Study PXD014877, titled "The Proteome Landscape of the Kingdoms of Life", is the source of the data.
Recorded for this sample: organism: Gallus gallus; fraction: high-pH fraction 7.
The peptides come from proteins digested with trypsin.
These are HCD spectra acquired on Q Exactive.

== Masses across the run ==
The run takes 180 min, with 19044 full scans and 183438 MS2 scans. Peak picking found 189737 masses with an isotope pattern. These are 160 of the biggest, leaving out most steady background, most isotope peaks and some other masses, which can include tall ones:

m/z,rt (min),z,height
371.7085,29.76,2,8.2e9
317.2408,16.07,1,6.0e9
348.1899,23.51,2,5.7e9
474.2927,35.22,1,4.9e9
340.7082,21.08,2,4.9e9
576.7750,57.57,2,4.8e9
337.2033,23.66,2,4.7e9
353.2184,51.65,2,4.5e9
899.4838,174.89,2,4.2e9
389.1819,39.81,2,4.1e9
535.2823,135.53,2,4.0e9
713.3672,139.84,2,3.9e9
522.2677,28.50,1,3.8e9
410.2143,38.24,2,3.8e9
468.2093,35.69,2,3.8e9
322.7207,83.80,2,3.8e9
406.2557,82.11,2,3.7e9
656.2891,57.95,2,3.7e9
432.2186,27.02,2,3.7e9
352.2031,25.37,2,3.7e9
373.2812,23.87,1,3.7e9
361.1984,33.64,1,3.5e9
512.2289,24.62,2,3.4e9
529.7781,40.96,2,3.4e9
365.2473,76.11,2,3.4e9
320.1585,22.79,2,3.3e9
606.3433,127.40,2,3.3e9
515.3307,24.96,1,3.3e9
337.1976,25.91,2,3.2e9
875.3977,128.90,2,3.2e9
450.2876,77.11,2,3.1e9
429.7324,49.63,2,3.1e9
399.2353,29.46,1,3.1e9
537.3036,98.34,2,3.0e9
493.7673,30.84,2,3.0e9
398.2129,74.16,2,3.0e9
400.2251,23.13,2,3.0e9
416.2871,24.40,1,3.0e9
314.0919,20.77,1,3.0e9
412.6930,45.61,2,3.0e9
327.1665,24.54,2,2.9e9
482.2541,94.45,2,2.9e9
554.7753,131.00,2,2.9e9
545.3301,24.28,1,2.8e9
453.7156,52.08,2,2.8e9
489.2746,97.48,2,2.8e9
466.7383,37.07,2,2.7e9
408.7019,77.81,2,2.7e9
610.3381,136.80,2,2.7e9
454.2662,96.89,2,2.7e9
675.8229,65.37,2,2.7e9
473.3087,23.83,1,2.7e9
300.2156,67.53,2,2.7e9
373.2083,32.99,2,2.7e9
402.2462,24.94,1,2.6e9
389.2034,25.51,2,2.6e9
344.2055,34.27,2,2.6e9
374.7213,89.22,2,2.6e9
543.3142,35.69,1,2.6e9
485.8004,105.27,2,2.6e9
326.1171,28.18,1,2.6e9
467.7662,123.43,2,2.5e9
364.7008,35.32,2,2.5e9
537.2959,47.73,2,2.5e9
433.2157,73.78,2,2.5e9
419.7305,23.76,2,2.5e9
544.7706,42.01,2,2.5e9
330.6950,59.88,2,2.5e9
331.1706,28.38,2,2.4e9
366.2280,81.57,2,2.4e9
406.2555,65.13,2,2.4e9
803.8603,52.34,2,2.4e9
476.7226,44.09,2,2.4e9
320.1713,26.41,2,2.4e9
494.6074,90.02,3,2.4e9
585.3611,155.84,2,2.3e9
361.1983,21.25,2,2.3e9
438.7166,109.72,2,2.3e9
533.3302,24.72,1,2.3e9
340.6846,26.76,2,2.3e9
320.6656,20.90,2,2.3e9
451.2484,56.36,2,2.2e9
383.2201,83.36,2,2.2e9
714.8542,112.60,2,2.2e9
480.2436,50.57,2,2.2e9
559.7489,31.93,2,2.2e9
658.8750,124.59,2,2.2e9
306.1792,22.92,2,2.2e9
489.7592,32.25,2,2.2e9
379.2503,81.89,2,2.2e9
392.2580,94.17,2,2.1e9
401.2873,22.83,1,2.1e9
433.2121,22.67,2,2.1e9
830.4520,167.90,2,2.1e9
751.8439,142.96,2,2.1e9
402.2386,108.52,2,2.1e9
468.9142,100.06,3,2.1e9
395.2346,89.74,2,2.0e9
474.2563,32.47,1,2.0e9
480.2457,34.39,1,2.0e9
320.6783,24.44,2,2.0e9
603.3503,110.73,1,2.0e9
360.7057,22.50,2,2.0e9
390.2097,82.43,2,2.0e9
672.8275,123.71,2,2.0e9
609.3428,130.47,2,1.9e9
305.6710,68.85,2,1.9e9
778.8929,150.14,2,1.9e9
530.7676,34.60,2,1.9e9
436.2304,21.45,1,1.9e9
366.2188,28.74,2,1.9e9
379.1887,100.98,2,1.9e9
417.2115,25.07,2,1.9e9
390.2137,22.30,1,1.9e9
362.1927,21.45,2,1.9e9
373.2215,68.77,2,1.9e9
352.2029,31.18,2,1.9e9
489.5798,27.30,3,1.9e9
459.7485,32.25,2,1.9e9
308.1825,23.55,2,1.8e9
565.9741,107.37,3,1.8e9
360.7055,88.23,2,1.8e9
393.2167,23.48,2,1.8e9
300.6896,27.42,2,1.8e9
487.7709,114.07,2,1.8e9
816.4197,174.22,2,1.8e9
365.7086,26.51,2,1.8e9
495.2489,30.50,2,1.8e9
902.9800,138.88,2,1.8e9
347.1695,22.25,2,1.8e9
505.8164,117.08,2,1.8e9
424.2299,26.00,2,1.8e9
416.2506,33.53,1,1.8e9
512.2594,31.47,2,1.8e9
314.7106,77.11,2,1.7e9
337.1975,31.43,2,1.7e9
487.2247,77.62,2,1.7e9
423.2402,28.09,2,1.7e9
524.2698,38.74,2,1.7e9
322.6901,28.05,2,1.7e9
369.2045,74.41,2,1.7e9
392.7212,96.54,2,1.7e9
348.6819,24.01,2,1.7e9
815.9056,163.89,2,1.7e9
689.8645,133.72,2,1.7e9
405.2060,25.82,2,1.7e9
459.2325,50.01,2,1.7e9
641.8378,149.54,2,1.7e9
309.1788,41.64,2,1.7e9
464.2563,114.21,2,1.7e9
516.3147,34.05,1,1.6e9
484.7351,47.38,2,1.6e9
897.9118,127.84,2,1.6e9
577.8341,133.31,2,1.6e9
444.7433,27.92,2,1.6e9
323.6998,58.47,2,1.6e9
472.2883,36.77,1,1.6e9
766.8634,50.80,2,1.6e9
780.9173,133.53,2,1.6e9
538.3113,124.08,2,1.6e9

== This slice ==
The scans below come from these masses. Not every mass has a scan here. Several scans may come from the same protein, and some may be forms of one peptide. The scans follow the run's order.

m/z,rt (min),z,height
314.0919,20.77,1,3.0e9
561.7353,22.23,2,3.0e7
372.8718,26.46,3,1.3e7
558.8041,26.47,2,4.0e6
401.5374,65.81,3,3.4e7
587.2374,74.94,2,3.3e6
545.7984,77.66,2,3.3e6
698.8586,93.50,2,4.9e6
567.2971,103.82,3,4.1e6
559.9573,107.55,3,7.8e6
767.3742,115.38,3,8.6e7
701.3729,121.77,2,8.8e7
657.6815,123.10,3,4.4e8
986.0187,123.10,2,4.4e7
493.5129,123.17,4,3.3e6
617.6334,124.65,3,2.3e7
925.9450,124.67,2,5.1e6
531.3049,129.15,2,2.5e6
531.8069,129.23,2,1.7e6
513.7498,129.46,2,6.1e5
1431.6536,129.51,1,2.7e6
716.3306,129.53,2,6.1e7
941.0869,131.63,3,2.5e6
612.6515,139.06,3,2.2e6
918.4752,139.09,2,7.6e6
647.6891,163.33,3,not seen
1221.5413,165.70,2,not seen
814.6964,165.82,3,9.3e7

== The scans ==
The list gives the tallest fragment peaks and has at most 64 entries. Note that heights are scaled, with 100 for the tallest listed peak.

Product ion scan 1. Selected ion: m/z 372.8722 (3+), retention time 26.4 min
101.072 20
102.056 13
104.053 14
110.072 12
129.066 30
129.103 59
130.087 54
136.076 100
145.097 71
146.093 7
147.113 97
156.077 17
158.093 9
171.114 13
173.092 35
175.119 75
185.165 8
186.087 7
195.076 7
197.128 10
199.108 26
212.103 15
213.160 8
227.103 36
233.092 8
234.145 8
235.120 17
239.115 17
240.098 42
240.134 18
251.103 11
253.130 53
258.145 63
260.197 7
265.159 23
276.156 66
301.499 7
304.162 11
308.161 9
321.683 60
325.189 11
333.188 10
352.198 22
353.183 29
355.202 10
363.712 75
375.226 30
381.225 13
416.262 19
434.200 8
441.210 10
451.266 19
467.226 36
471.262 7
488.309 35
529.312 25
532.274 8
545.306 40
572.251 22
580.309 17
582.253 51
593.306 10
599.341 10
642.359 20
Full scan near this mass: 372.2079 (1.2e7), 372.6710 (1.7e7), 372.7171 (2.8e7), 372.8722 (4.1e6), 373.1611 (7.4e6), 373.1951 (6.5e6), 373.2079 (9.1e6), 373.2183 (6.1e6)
Top hit: TGQIK[Carbamidomethyl]EVER, 30%; or anything else, 70%
Ions assigned: 175.119 y1+, 304.162 y2+, 532.274 y4+, 158.093 y1-NH3+, 471.262 y7-NH3++, 101.072 imm. Q, 102.056 imm. E

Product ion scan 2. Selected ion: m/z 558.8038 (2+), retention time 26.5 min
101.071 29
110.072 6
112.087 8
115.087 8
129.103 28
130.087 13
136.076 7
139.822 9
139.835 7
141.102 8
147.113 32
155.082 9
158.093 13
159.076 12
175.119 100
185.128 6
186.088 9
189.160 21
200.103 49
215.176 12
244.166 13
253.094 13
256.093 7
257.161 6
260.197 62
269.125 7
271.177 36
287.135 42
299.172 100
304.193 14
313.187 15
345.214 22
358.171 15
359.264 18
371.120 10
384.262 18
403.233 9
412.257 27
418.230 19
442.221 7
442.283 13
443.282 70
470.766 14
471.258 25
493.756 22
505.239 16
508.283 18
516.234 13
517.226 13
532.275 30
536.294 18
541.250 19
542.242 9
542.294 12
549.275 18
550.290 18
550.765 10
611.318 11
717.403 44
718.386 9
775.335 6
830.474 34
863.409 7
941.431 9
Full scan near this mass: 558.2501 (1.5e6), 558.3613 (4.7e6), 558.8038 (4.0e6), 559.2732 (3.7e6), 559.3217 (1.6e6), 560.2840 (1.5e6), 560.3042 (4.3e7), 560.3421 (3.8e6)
Top hit: TGQIK[Carbamidomethyl]EVER, 75%; or anything else, 25%
Ions assigned: 175.119 y1+, 403.233 y3+, 532.275 y4+, 830.474 y6+, 508.283 y8++, 159.076 b2+, 287.135 b3+, 158.093 y1-NH3+, 470.766 y7-H2O++, 471.258 y7-NH3++, 269.125 b3-H2O+, 550.290 prec-NH3++, 299.172 int GQI, 101.071 imm. Q, 112.087 imm. R-NH3

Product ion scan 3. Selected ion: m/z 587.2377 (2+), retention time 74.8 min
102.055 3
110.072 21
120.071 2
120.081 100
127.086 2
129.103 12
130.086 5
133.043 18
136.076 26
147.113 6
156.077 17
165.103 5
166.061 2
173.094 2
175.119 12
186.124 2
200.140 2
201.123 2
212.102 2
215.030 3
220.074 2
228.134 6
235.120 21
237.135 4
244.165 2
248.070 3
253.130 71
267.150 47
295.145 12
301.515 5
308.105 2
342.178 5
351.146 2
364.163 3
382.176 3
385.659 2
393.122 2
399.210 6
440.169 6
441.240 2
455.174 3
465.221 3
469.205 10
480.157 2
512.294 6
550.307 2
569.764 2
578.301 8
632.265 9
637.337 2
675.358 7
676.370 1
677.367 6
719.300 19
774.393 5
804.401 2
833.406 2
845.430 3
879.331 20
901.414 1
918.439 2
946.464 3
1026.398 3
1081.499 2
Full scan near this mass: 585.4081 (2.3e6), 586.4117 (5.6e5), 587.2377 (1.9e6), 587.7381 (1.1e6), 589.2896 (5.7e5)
Top hit: FFC[Carbamidomethyl]SYSEPH, 99%
Ions assigned: 156.077 y1+, 253.130 y2+, 382.176 y3+, 469.205 y4+, 632.265 y5+, 719.300 y6+, 879.331 y7+, 440.169 y7++, 1026.398 y8+, 295.145 b2+, 455.174 b3+, 235.120 y2-H2O+, 364.163 y3-H2O+, 351.146 y6-H2O++, 267.150 a2+, 220.074 int C[Carbamidomethyl]S-CO, 248.070 int C[Carbamidomethyl]S, 308.105 int FC[Carbamidomethyl], 102.055 imm. E, 110.072 imm. H, 120.081 imm. F, 133.043 imm. C(cam), 136.076 imm. Y

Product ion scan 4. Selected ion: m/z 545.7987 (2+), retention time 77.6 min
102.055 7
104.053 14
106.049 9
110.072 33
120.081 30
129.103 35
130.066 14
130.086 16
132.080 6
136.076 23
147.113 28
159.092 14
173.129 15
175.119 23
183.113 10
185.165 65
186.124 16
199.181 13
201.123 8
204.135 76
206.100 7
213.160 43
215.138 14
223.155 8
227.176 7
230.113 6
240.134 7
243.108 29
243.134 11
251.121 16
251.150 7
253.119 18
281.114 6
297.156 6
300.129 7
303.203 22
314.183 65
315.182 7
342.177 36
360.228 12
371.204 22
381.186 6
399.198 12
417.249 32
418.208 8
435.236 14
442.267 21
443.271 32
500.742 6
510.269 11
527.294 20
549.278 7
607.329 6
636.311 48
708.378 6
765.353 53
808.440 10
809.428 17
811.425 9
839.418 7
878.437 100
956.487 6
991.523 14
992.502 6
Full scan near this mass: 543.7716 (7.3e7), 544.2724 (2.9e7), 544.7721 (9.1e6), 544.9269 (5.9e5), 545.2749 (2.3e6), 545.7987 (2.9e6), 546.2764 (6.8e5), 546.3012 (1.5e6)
Top hit: VLLESNPYR, 99%
Ions assigned: 175.119 y1+, 435.236 y3+, 549.278 y4+, 636.311 y5+, 765.353 y6+, 878.437 y7+, 991.523 y8+, 213.160 b2+, 418.208 y3-NH3+, 185.165 a2+, 102.055 imm. E, 136.076 imm. Y

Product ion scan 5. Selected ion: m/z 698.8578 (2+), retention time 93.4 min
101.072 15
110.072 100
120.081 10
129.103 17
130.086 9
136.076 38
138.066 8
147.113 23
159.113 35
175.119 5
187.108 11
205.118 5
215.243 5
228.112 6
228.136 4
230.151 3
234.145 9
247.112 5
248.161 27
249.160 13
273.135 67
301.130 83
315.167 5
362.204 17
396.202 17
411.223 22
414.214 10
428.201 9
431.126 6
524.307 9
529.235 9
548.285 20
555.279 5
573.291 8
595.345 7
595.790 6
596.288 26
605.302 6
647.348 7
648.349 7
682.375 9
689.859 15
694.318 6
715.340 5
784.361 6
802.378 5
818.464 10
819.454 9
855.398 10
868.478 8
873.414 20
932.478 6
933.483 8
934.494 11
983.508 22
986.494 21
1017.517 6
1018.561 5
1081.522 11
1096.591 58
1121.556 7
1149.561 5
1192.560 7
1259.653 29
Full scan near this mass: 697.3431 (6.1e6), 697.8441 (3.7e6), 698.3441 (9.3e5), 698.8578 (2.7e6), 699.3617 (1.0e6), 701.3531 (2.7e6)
Top hit: HYIDSVSALYTK, 99%
Ions assigned: 147.113 y1+, 248.161 y2+, 411.223 y3+, 524.307 y4+, 595.345 y5+, 682.375 y6+, 868.478 y8+, 983.508 y9+, 1096.591 y10+, 1259.653 y11+, 301.130 b2+, 414.214 b3+, 529.235 b4+, 715.340 b6+, 802.378 b7+, 873.414 b8+, 986.494 b9+, 1149.561 b10+, 129.103 y1-H2O+, 130.086 y1-NH3+, 230.151 y2-H2O+, 396.202 b3-H2O+, 784.361 b7-H2O+, 855.398 b8-H2O+, 428.201 b8-H2O++, 273.135 a2+, 689.859 prec-H2O++, 110.072 imm. H, 136.076 imm. Y
Probable second peptide in the scan: SVQM[Oxidation]DGLVWGASK/2 at m/z 697.34, with 187.108 b2+, 234.145 y2+, 315.167 b3+, 362.204 y4+, 548.285 y5+, 647.348 y6+, 932.478 y9+

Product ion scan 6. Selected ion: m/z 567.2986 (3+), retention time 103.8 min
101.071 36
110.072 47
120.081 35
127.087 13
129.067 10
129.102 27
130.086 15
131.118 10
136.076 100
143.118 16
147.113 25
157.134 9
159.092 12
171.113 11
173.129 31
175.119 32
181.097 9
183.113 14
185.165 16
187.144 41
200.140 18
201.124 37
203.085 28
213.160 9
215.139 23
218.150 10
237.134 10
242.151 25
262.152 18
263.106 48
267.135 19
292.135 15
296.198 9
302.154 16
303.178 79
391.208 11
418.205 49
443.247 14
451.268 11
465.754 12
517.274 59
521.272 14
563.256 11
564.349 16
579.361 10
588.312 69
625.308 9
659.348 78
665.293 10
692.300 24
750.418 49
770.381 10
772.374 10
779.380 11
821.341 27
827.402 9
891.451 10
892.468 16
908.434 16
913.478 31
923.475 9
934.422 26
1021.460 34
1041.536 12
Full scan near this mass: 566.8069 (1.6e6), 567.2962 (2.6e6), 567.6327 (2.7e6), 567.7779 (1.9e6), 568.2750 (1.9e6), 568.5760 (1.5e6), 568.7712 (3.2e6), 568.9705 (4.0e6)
Top hit: TLVHLGEYQAAVDGAR, 99%
Ions assigned: 175.119 y1+, 303.178 y3+, 418.205 y4+, 517.274 y5+, 588.312 y6+, 659.348 y7+, 625.308 y12++, 215.139 b2+, 451.268 b4+, 564.349 b5+, 750.418 b7+, 913.478 b8+, 1041.536 b9+, 521.272 b9++, 770.381 y8-NH3+, 296.198 b3-H2O+, 187.144 a2+, 129.067 int GA, 143.118 int LG-CO, 171.113 int LG, 185.165 int LV-CO, 213.160 int LV, 237.134 int VH, 242.151 int AAV, 101.071 imm. Q, 110.072 imm. H, 136.076 imm. Y

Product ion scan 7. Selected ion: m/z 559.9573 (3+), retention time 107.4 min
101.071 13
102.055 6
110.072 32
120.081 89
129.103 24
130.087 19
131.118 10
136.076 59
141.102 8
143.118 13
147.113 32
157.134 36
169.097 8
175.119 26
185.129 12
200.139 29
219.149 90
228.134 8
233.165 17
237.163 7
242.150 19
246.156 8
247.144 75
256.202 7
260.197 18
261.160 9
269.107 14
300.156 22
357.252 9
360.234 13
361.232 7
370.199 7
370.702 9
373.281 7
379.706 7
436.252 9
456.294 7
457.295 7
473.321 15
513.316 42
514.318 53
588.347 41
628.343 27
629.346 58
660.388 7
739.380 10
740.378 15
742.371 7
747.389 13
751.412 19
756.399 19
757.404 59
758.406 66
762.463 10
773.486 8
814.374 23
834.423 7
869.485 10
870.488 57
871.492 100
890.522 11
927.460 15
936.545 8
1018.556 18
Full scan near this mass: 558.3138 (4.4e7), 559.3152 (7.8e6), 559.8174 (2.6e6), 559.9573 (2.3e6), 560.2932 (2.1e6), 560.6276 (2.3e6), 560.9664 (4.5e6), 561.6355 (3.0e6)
Top hit: ALEHFTDLYDIK[Carbamidomethyl]R, 75%; or anything else, 25%
Ions assigned: 175.119 y1+, 360.234 y2+, 473.321 y3+, 237.163 y3++, 588.347 y4+, 751.412 y5+, 185.129 b2+, 814.374 b7+, 927.460 b8+, 456.294 y3-NH3+, 157.134 a2+, 102.055 imm. E, 110.072 imm. H, 120.081 imm. F, 136.076 imm. Y

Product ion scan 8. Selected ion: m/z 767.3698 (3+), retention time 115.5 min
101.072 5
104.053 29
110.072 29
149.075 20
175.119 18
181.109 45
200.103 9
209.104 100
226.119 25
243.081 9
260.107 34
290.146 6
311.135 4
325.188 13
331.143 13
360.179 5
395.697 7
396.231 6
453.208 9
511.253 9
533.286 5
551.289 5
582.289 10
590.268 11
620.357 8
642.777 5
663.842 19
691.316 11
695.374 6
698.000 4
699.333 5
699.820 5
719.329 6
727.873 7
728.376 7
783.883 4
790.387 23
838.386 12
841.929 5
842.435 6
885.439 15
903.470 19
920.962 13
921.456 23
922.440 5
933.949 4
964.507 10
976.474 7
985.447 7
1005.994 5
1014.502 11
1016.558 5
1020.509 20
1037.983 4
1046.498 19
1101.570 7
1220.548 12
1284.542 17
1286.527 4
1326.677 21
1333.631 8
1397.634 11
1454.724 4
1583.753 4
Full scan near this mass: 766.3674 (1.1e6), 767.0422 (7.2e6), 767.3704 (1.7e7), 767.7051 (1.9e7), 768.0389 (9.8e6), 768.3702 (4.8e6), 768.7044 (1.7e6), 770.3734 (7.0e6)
Top hit: HAPQVADAILGNQM[Oxidation]FTHYDR, 99%
Ions assigned: 175.119 y1+, 290.146 y2+, 453.208 y3+, 590.268 y4+, 691.316 y5+, 838.386 y6+, 1284.542 y10+, 642.777 y10++, 1397.634 y11+, 933.949 y16++, 1046.498 y18++, 698.000 y18+++, 209.104 b2+, 533.286 b5+, 360.179 b7++, 790.387 b8+, 395.697 b8++, 903.470 b9+, 1016.558 b10+, 1005.994 b18++, 1220.548 y10-CH4SO+, 1333.631 y11-CH4SO+, 1014.502 y18-CH4SO++, 1037.983 y18-NH3++, 181.109 a2+, 226.119 int PQ, 325.188 int PQV, 511.253 int PQVAD, 582.289 int PQVADA, 101.072 imm. Q, 104.053 imm. M, 110.072 imm. H

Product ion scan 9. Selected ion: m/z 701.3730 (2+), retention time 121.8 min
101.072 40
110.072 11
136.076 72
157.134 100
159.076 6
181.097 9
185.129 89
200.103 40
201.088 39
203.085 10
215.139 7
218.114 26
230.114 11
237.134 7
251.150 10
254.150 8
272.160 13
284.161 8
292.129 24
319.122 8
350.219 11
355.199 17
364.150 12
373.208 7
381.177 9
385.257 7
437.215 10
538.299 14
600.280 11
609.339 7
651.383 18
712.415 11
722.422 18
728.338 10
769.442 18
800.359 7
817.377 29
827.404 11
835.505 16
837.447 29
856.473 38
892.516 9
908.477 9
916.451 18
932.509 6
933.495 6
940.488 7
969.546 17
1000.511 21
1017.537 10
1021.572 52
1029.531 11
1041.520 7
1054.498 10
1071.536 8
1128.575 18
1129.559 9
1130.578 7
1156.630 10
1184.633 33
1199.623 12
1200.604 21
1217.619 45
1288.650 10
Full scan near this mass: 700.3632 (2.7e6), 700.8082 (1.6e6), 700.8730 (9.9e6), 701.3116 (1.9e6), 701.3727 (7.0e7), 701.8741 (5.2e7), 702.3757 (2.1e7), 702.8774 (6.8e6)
Top hit: LASTLVHLGEYQA, 99%
Ions assigned: 218.114 y2+, 381.177 y3+, 817.377 y7+, 916.451 y8+, 1029.531 y9+, 1130.578 y10+, 1217.619 y11+, 1288.650 y12+, 185.129 b2+, 272.160 b3+, 373.208 b4+, 722.422 b7+, 835.505 b8+, 892.516 b9+, 1021.572 b10+, 1184.633 b11+, 200.103 y2-H2O+, 201.088 y2-NH3+, 364.150 y3-NH3+, 800.359 y7-NH3+, 254.150 b3-H2O+, 355.199 b4-H2O+, 157.134 a2+, 1156.630 a11+, 159.076 int AS, 215.139 int TL, 237.134 int VH, 251.150 int HL, 292.129 int YQ, 350.219 int LVH, 437.215 int HLGE, 101.072 imm. Q, 110.072 imm. H, 136.076 imm. Y

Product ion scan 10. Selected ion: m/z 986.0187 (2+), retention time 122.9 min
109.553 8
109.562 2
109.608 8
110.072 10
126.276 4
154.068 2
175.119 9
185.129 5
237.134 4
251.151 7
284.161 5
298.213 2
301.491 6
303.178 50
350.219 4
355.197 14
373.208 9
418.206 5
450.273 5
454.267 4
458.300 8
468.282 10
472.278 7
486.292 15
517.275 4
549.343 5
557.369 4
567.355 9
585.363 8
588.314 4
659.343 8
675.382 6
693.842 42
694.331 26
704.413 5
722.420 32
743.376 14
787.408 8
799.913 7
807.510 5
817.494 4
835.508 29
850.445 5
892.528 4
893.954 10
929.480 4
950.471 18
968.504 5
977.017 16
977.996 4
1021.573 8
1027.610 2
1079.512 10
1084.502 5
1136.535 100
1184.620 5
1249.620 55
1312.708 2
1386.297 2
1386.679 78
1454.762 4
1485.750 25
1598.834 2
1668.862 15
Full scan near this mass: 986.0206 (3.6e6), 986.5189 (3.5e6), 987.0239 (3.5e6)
Relative to scan 6, the neutral mass is about 271.15 Da heavier. Recurring here: scan 6's y1+, y3+, y4+, y5+, y6+ and y7+. Moved by the same mass: that scan's b2+ to 486.292 (b5+ here), b4+ to 722.420 (b7+ here), b5+ to 835.508 (b8+ here), b7+ to 1021.573 (b10+ here), b8+ to 1184.620 (b11+ here).
Top hit: LASTLVHLGEYQAAVDGAR, 99%
Ions assigned: 175.119 y1+, 303.178 y3+, 418.206 y4+, 517.275 y5+, 588.314 y6+, 659.343 y7+, 787.408 y8+, 950.471 y9+, 1079.512 y10+, 1136.535 y11+, 1249.620 y12+, 1386.679 y13+, 693.842 y13++, 1485.750 y14+, 743.376 y14++, 1598.834 y15+, 799.913 y15++, 850.445 y16++, 893.954 y17++, 929.480 y18++, 185.129 b2+, 373.208 b4+, 486.292 b5+, 585.363 b6+, 722.420 b7+, 835.508 b8+, 892.528 b9+, 1021.573 b10+, 1184.620 b11+, 1454.762 b14+, 1668.862 b16+, 355.197 b4-H2O+, 468.282 b5-H2O+, 567.355 b6-H2O+, 704.413 b7-H2O+, 817.494 b8-H2O+, 458.300 a5+, 557.369 a6+, 807.510 a8+, 977.017 prec-H2O++, 237.134 int VH, 251.151 int HL, 350.219 int LVH, 110.072 imm. H

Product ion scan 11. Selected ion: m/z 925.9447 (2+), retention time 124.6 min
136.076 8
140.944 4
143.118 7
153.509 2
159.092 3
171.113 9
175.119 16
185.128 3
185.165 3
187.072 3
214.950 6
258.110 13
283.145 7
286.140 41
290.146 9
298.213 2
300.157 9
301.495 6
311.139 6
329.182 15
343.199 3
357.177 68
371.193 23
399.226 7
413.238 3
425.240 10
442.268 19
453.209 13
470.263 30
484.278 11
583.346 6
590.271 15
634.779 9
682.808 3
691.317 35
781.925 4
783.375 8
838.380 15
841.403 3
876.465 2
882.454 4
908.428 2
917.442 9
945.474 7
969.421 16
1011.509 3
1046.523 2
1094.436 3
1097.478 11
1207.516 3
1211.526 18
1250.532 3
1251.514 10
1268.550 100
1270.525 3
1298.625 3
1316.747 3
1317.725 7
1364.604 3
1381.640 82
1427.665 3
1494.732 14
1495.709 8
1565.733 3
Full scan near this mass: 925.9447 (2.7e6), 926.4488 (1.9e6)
Compared with scan 8, the neutral mass is about 449.21 Da lighter. Shared peaks include scan 8's y1+, y2+, y3+, y4+, y5+ and y6+.
Top hit: VADAILGNQMFTHYDR, 99%
Ions assigned: 175.119 y1+, 290.146 y2+, 453.209 y3+, 590.271 y4+, 691.317 y5+, 838.380 y6+, 969.421 y7+, 1097.478 y8+, 1211.526 y9+, 1268.550 y10+, 634.779 y10++, 1381.640 y11+, 1494.732 y12+, 1565.733 y13+, 783.375 y13++, 171.113 b2+, 286.140 b3+, 357.177 b4+, 470.263 b5+, 583.346 b6+, 1250.532 y10-H2O+, 1251.514 y10-NH3+, 1364.604 y11-NH3+, 682.808 y11-NH3++, 143.118 a2+, 329.182 a4+, 442.268 a5+, 917.442 prec-NH3++, 185.128 int AI, 187.072 int AD, 258.110 int ADA, 298.213 int AIL, 300.157 int DAI, 371.193 int ADAI, 413.238 int DAIL, 136.076 imm. Y

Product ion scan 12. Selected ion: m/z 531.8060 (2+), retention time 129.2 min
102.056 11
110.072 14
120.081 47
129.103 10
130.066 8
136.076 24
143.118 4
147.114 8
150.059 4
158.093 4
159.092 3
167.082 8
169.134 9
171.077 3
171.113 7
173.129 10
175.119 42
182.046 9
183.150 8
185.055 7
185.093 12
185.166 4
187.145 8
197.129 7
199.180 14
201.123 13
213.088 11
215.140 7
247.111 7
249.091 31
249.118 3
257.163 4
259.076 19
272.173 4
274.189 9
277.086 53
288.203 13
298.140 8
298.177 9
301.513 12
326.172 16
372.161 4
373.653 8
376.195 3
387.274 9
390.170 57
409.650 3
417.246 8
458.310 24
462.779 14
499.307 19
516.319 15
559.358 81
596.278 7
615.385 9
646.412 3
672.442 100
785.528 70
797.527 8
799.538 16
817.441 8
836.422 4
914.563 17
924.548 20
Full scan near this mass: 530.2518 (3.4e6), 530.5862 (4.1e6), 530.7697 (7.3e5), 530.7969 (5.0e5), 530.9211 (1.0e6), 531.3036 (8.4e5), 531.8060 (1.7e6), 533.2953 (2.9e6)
Top hit: M[Oxidation]ELLTALVR at M+1, 95%
Ions assigned: 175.119 y1+, 274.189 y2+, 387.274 y3+, 458.310 y4+, 559.358 y5+, 672.442 y6+, 785.528 y7+, 914.563 y8+, 277.086 b2+, 390.170 b3+, 158.093 y1-NH3+, 257.163 y2-NH3+, 213.088 b2-CH4SO+, 259.076 b2-H2O+, 326.172 b3-CH4SO+, 372.161 b3-H2O+, 249.091 a2+, 499.307 prec-CH4SO++, 187.145 int LT-CO, 197.129 int LT-H2O, 215.140 int LT, 102.056 imm. E

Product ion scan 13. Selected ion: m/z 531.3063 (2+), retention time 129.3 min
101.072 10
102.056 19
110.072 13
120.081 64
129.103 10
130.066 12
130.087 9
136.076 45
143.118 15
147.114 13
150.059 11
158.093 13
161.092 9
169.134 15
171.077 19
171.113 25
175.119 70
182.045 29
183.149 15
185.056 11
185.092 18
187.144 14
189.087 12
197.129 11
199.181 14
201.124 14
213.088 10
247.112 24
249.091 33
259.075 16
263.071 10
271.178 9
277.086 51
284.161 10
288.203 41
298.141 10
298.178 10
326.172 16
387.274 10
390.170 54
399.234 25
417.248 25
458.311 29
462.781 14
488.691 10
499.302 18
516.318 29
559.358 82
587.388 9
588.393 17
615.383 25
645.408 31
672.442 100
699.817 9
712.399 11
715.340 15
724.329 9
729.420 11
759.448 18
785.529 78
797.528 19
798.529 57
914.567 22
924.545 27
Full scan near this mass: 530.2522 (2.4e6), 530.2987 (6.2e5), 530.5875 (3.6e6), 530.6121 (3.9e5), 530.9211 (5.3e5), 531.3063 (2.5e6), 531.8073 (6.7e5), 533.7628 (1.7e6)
Top hit: M[Oxidation]ELLTAVLR, 90%
Ions assigned: 175.119 y1+, 288.203 y2+, 387.274 y3+, 458.311 y4+, 559.358 y5+, 672.442 y6+, 785.529 y7+, 914.567 y8+, 277.086 b2+, 390.170 b3+, 158.093 y1-NH3+, 271.178 y2-NH3+, 213.088 b2-CH4SO+, 259.075 b2-H2O+, 326.172 b3-CH4SO+, 249.091 a2+, 143.118 int AV-CO, 171.113 int AV, 102.056 imm. E

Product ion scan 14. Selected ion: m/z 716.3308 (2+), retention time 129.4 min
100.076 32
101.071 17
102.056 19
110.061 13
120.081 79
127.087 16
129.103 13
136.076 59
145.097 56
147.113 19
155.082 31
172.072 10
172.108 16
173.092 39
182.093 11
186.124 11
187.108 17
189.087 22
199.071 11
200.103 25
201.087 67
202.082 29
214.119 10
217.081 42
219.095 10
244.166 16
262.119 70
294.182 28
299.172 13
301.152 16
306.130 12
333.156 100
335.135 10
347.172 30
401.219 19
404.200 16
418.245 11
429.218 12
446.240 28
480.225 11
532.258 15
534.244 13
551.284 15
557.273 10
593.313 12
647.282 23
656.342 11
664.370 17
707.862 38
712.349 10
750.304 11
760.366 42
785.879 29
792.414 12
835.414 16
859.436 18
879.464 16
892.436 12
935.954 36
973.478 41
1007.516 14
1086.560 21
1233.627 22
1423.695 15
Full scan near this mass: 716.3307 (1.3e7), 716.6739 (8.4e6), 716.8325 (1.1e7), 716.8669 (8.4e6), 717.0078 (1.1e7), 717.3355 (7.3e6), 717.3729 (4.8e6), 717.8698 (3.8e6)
Top hit: FNALFAQGNYSEA, 99%
Ions assigned: 219.095 y2+, 306.130 y3+, 262.119 b2+, 333.156 b3+, 446.240 b4+, 593.313 b5+, 201.087 y2-H2O+, 750.304 y7-H2O+, 429.218 b4-NH3+, 418.245 a4+, 299.172 int NAL, 335.135 int GNY, 347.172 int FAQ, 101.071 imm. Q, 102.056 imm. E, 120.081 imm. F, 136.076 imm. Y

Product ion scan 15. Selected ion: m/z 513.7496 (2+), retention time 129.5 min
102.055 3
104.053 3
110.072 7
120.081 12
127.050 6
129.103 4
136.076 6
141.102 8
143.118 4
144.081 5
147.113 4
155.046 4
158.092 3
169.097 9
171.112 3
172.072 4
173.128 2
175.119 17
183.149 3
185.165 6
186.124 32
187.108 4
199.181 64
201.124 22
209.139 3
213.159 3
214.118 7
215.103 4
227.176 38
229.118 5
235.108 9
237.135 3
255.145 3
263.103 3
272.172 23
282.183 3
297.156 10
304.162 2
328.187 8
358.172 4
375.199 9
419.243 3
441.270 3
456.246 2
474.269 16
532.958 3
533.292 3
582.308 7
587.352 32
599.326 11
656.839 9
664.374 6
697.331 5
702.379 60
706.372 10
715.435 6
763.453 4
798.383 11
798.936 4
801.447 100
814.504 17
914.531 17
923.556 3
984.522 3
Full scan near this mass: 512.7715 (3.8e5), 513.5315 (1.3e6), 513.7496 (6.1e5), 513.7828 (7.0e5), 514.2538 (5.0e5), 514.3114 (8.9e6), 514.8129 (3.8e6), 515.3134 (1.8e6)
Top hit: SIEDYMLR, 80%; or anything else, 20%
Ions assigned: 175.119 y1+, 419.243 y3+, 582.308 y4+, 697.331 y5+, 201.124 b2+, 158.092 y1-NH3+, 173.128 a2+, 102.055 imm. E, 104.053 imm. M, 136.076 imm. Y

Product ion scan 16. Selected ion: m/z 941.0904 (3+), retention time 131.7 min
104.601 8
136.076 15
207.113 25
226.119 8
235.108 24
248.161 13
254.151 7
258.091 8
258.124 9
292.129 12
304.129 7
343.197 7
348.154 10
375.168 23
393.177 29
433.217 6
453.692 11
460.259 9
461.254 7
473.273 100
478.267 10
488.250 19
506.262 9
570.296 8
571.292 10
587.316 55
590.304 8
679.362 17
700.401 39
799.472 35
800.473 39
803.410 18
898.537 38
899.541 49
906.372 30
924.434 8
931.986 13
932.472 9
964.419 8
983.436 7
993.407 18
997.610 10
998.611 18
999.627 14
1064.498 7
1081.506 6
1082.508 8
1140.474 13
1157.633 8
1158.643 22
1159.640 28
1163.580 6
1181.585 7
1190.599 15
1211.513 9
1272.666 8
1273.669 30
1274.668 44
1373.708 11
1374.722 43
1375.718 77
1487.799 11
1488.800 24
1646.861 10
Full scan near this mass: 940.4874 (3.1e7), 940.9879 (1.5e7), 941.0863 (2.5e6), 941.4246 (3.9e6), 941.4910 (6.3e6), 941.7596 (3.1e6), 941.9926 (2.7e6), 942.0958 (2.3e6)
Top hit: WALVTAHQPGEPC[Carbamidomethyl]YAFSPC[Carbamidomethyl]TDSGNR, 90%
Ions assigned: 433.217 y4+, 906.372 y8+, 453.692 y8++, 993.407 y9+, 1140.474 y10+, 1211.513 y11+, 258.124 b2+, 1190.599 b11+, 136.076 imm. Y

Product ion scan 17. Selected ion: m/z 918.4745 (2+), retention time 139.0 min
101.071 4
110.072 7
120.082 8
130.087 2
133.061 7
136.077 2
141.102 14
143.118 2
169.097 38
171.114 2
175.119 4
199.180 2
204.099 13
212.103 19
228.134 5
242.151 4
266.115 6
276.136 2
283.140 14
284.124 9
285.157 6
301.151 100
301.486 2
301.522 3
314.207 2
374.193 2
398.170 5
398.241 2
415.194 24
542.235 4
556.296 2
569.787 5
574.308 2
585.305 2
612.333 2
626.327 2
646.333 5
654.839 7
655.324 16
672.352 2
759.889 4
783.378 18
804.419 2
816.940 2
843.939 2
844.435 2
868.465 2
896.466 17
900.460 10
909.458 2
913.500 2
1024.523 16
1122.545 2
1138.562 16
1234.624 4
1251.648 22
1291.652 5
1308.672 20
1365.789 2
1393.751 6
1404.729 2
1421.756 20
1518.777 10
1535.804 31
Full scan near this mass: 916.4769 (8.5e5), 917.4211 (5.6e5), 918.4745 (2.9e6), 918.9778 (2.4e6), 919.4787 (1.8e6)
Top hit: FQEHLQLQNLGINPAN, 99%
Ions assigned: 133.061 y1+, 204.099 y2+, 301.151 y3+, 415.194 y4+, 585.305 y6+, 276.136 b2+, 542.235 b4+, 655.324 b5+, 783.378 b6+, 896.466 b7+, 1024.523 b8+, 1138.562 b9+, 569.787 b9++, 1251.648 b10+, 626.327 b10++, 1308.672 b11+, 654.839 b11++, 1421.756 b12+, 1535.804 b13+, 816.940 b14++, 283.140 y3-H2O+, 284.124 y3-NH3+, 398.170 y4-NH3+, 1234.624 b10-NH3+, 1291.652 b11-NH3+, 646.333 b11-NH3++, 1404.729 b12-NH3+, 1518.777 b13-NH3+, 759.889 b13-NH3++, 843.939 b15-NH3++, 868.465 a7+, 141.102 int PA-CO, 143.118 int LG-CO, 169.097 int PA, 171.114 int LG, 212.103 int NP, 228.134 int NL, 242.151 int LQ, 285.157 int NLG, 398.241 int NLGI, 101.071 imm. Q, 110.072 imm. H, 120.082 imm. F, 844.435 b15-NH3++ isotope

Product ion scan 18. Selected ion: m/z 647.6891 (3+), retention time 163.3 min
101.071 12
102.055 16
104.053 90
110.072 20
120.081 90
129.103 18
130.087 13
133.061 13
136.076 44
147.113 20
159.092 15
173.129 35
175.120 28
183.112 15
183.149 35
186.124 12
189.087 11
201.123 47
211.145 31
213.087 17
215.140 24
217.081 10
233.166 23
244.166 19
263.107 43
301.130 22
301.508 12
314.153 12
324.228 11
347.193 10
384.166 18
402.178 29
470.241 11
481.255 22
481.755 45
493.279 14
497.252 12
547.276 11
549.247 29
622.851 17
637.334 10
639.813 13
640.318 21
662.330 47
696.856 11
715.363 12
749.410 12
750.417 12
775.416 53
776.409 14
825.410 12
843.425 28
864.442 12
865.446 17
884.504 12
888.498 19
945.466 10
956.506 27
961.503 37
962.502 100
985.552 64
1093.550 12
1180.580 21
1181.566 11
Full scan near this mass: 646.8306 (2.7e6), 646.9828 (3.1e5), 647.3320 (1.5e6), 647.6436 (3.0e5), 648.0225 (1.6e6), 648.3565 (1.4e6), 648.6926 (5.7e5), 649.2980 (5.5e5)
Top hit: EAK[Carbamidomethyl]LTDQLPLIIVC[Carbamidomethyl]DR, 55%; or [Carbamidomethyl]-EAKLTDQLPLIIVC[Carbamidomethyl]DR, 10%; or E[Carbamidomethyl]AKLTDQLPLIIVC[Carbamidomethyl]DR, 5%; or anything else, 30%
Too few site-determining ions to place the modification firmly.
Ions assigned (best match): 175.120 y1+, 549.247 y4+, 662.330 y5+, 775.416 y6+, 888.498 y7+, 985.552 y8+, 493.279 y8++, 715.363 b6+, 843.425 b7+, 956.506 b8+, 217.081 y3-NH3++, 825.410 b7-H2O+, 470.241 b8-NH3++, 102.055 a1+, 324.228 int LPL, 101.071 imm. Q

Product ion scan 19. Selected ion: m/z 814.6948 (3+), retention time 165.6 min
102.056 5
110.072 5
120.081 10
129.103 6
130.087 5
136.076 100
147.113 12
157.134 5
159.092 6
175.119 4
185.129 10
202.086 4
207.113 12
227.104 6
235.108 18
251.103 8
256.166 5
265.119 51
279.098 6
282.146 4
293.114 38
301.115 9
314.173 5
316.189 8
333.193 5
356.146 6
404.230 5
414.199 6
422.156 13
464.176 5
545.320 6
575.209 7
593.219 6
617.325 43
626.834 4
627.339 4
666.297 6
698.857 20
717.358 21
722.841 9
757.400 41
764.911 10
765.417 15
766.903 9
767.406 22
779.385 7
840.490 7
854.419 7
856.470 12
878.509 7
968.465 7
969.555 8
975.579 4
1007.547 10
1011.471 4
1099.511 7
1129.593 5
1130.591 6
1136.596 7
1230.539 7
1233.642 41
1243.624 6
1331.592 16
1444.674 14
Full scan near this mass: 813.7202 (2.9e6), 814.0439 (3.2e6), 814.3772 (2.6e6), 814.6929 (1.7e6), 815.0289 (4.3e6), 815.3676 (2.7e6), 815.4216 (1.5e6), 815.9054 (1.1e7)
Top hit: YEEYDNAIITMMNHPTDAWK, 99%
Ions assigned: 147.113 y1+, 333.193 y2+, 404.230 y3+, 717.358 y6+, 854.419 y7+, 968.465 y8+, 1099.511 y9+, 1230.539 y10+, 1331.592 y11+, 666.297 y11++, 1444.674 y12+, 722.841 y12++, 779.385 y13++, 293.114 b2+, 422.156 b3+, 129.103 y1-H2O+, 130.087 y1-NH3+, 265.119 a2+, 251.103 int YD-CO, 279.098 int YD, 301.115 int DNA, 414.199 int DNAI, 464.176 int YDNA, 102.056 imm. E, 110.072 imm. H, 136.076 imm. Y, 159.092 imm. W
Probable second peptide in the scan: ALAENC[Carbamidomethyl]LVPDLWAR/2 at m/z 814.42, with 175.119 y1+, 185.129 b2+, 256.166 b3+, 545.320 y4+, 757.400 y6+, 856.470 y7+, 969.555 y8+, 1243.624 y10+

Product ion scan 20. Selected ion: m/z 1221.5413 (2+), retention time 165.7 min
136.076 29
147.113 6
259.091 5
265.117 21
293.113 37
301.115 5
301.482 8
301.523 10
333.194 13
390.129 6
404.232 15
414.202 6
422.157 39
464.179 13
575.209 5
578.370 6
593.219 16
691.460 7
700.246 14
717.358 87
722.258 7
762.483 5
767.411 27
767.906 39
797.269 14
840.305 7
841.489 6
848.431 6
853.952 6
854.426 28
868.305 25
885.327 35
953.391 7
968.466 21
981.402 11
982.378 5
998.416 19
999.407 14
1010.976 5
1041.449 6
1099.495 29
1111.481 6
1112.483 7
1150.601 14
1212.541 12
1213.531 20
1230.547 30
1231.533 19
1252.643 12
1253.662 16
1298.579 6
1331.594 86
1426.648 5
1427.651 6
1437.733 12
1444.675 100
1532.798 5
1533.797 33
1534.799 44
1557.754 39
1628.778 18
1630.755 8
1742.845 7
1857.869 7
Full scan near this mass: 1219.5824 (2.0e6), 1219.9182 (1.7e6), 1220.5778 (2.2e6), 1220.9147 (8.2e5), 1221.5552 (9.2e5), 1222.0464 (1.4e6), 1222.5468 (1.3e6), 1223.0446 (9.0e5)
Same neutral mass as scan 19, at another charge and at about the same time. Shared peaks include that scan's y3+, y6+, y7+, y8+, y9+, y10+, y11+ and y12+.
Top hit: YEEYDNAIITMMNHPTDAWK, 99%
Ions assigned: 147.113 y1+, 333.194 y2+, 404.232 y3+, 717.358 y6+, 854.426 y7+, 968.466 y8+, 1099.495 y9+, 1230.547 y10+, 1331.594 y11+, 1444.675 y12+, 1557.754 y13+, 1628.778 y14+, 1742.845 y15+, 1857.869 y16+, 1010.976 y17++, 293.113 b2+, 422.157 b3+, 700.246 b5+, 885.327 b7+, 998.416 b8+, 1111.481 b9+, 1212.541 b10+, 1213.531 y10-NH3+, 1426.648 y12-H2O+, 1427.651 y12-NH3+, 797.269 b6-NH3+, 868.305 b7-NH3+, 981.402 b8-NH3+, 265.117 a2+, 259.091 int EE, 301.115 int DNA, 414.202 int DNAI, 464.179 int YDNA, 136.076 imm. Y, 1112.483 b9+ isotope

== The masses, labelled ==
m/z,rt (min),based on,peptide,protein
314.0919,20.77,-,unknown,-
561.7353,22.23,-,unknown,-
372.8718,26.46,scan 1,TGQIK[Carbamidomethyl]EVER (only a guess),"CLTC (or a close relative), if the peptide is right"
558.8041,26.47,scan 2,TGQIK[Carbamidomethyl]EVER (uncertain),"CLTC (or a close relative), if the peptide is right"
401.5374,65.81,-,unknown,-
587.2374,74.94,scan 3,FFC[Carbamidomethyl]SYSEPH,AP4B1
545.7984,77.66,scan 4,VLLESNPYR,CLTC
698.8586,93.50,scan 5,HYIDSVSALYTK,ANKRD27
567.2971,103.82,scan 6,TLVHLGEYQAAVDGAR,CLTC
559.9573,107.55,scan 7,ALEHFTDLYDIK[Carbamidomethyl]R (uncertain),"CLTC (or a close relative), if the peptide is right"
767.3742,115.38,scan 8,HAPQVADAILGNQM[Oxidation]FTHYDR,CLTC
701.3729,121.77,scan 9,LASTLVHLGEYQA,CLTC (or a close relative)
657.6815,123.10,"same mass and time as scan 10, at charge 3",LASTLVHLGEYQAAVDGAR,CLTC
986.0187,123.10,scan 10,LASTLVHLGEYQAAVDGAR,CLTC
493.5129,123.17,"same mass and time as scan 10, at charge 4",LASTLVHLGEYQAAVDGAR,CLTC
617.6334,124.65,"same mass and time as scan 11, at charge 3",VADAILGNQMFTHYDR,CLTC
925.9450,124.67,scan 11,VADAILGNQMFTHYDR,CLTC
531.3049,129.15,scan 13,M[Oxidation]ELLTAVLR,-
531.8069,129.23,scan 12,M[Oxidation]ELLTALVR at M+1,AP4B1
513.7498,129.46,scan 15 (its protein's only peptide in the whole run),SIEDYMLR (uncertain),"Phorbol-ester/DAG-type domain-containing protein (A0A654GDP7), if the peptide is right (rests on one peptide)"
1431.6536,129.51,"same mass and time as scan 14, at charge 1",FNALFAQGNYSEA,CLTC
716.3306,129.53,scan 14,FNALFAQGNYSEA,CLTC
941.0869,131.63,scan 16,WALVTAHQPGEPC[Carbamidomethyl]YAFSPC[Carbamidomethyl]TDSGNR,AP4B1
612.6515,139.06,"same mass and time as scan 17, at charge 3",FQEHLQLQNLGINPAN,CLTC
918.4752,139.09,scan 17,FQEHLQLQNLGINPAN,CLTC
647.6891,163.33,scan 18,EAK[Carbamidomethyl]LTDQLPLIIVC[Carbamidomethyl]DR (uncertain),"CLTC (or a close relative), if the peptide is right"
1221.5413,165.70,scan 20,YEEYDNAIITMMNHPTDAWK,CLTC
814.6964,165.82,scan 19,YEEYDNAIITMMNHPTDAWK,CLTC

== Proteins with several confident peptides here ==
- Scans 3, 12 and 16: 3 peptides of AP complex subunit beta (AP4B1, A0A8V1A958). These scans cover residues 318-326, 474-482 and 572-596 of its 740 residues.
- Scans 4, 6, 8, 9, 10, 11, 14, 17, 19 and 20: 9 peptides of Clathrin heavy chain 1 (CLTC, Q00610, Homo sapiens). These scans cover residues 9-24, 368-380, 591-610, 959-967, 1227-1245 and 1368-1387 of its 1675 residues. 1 of the peptides could also come from a close relative. Scans 1, 2, 7 and 18 may belong here too.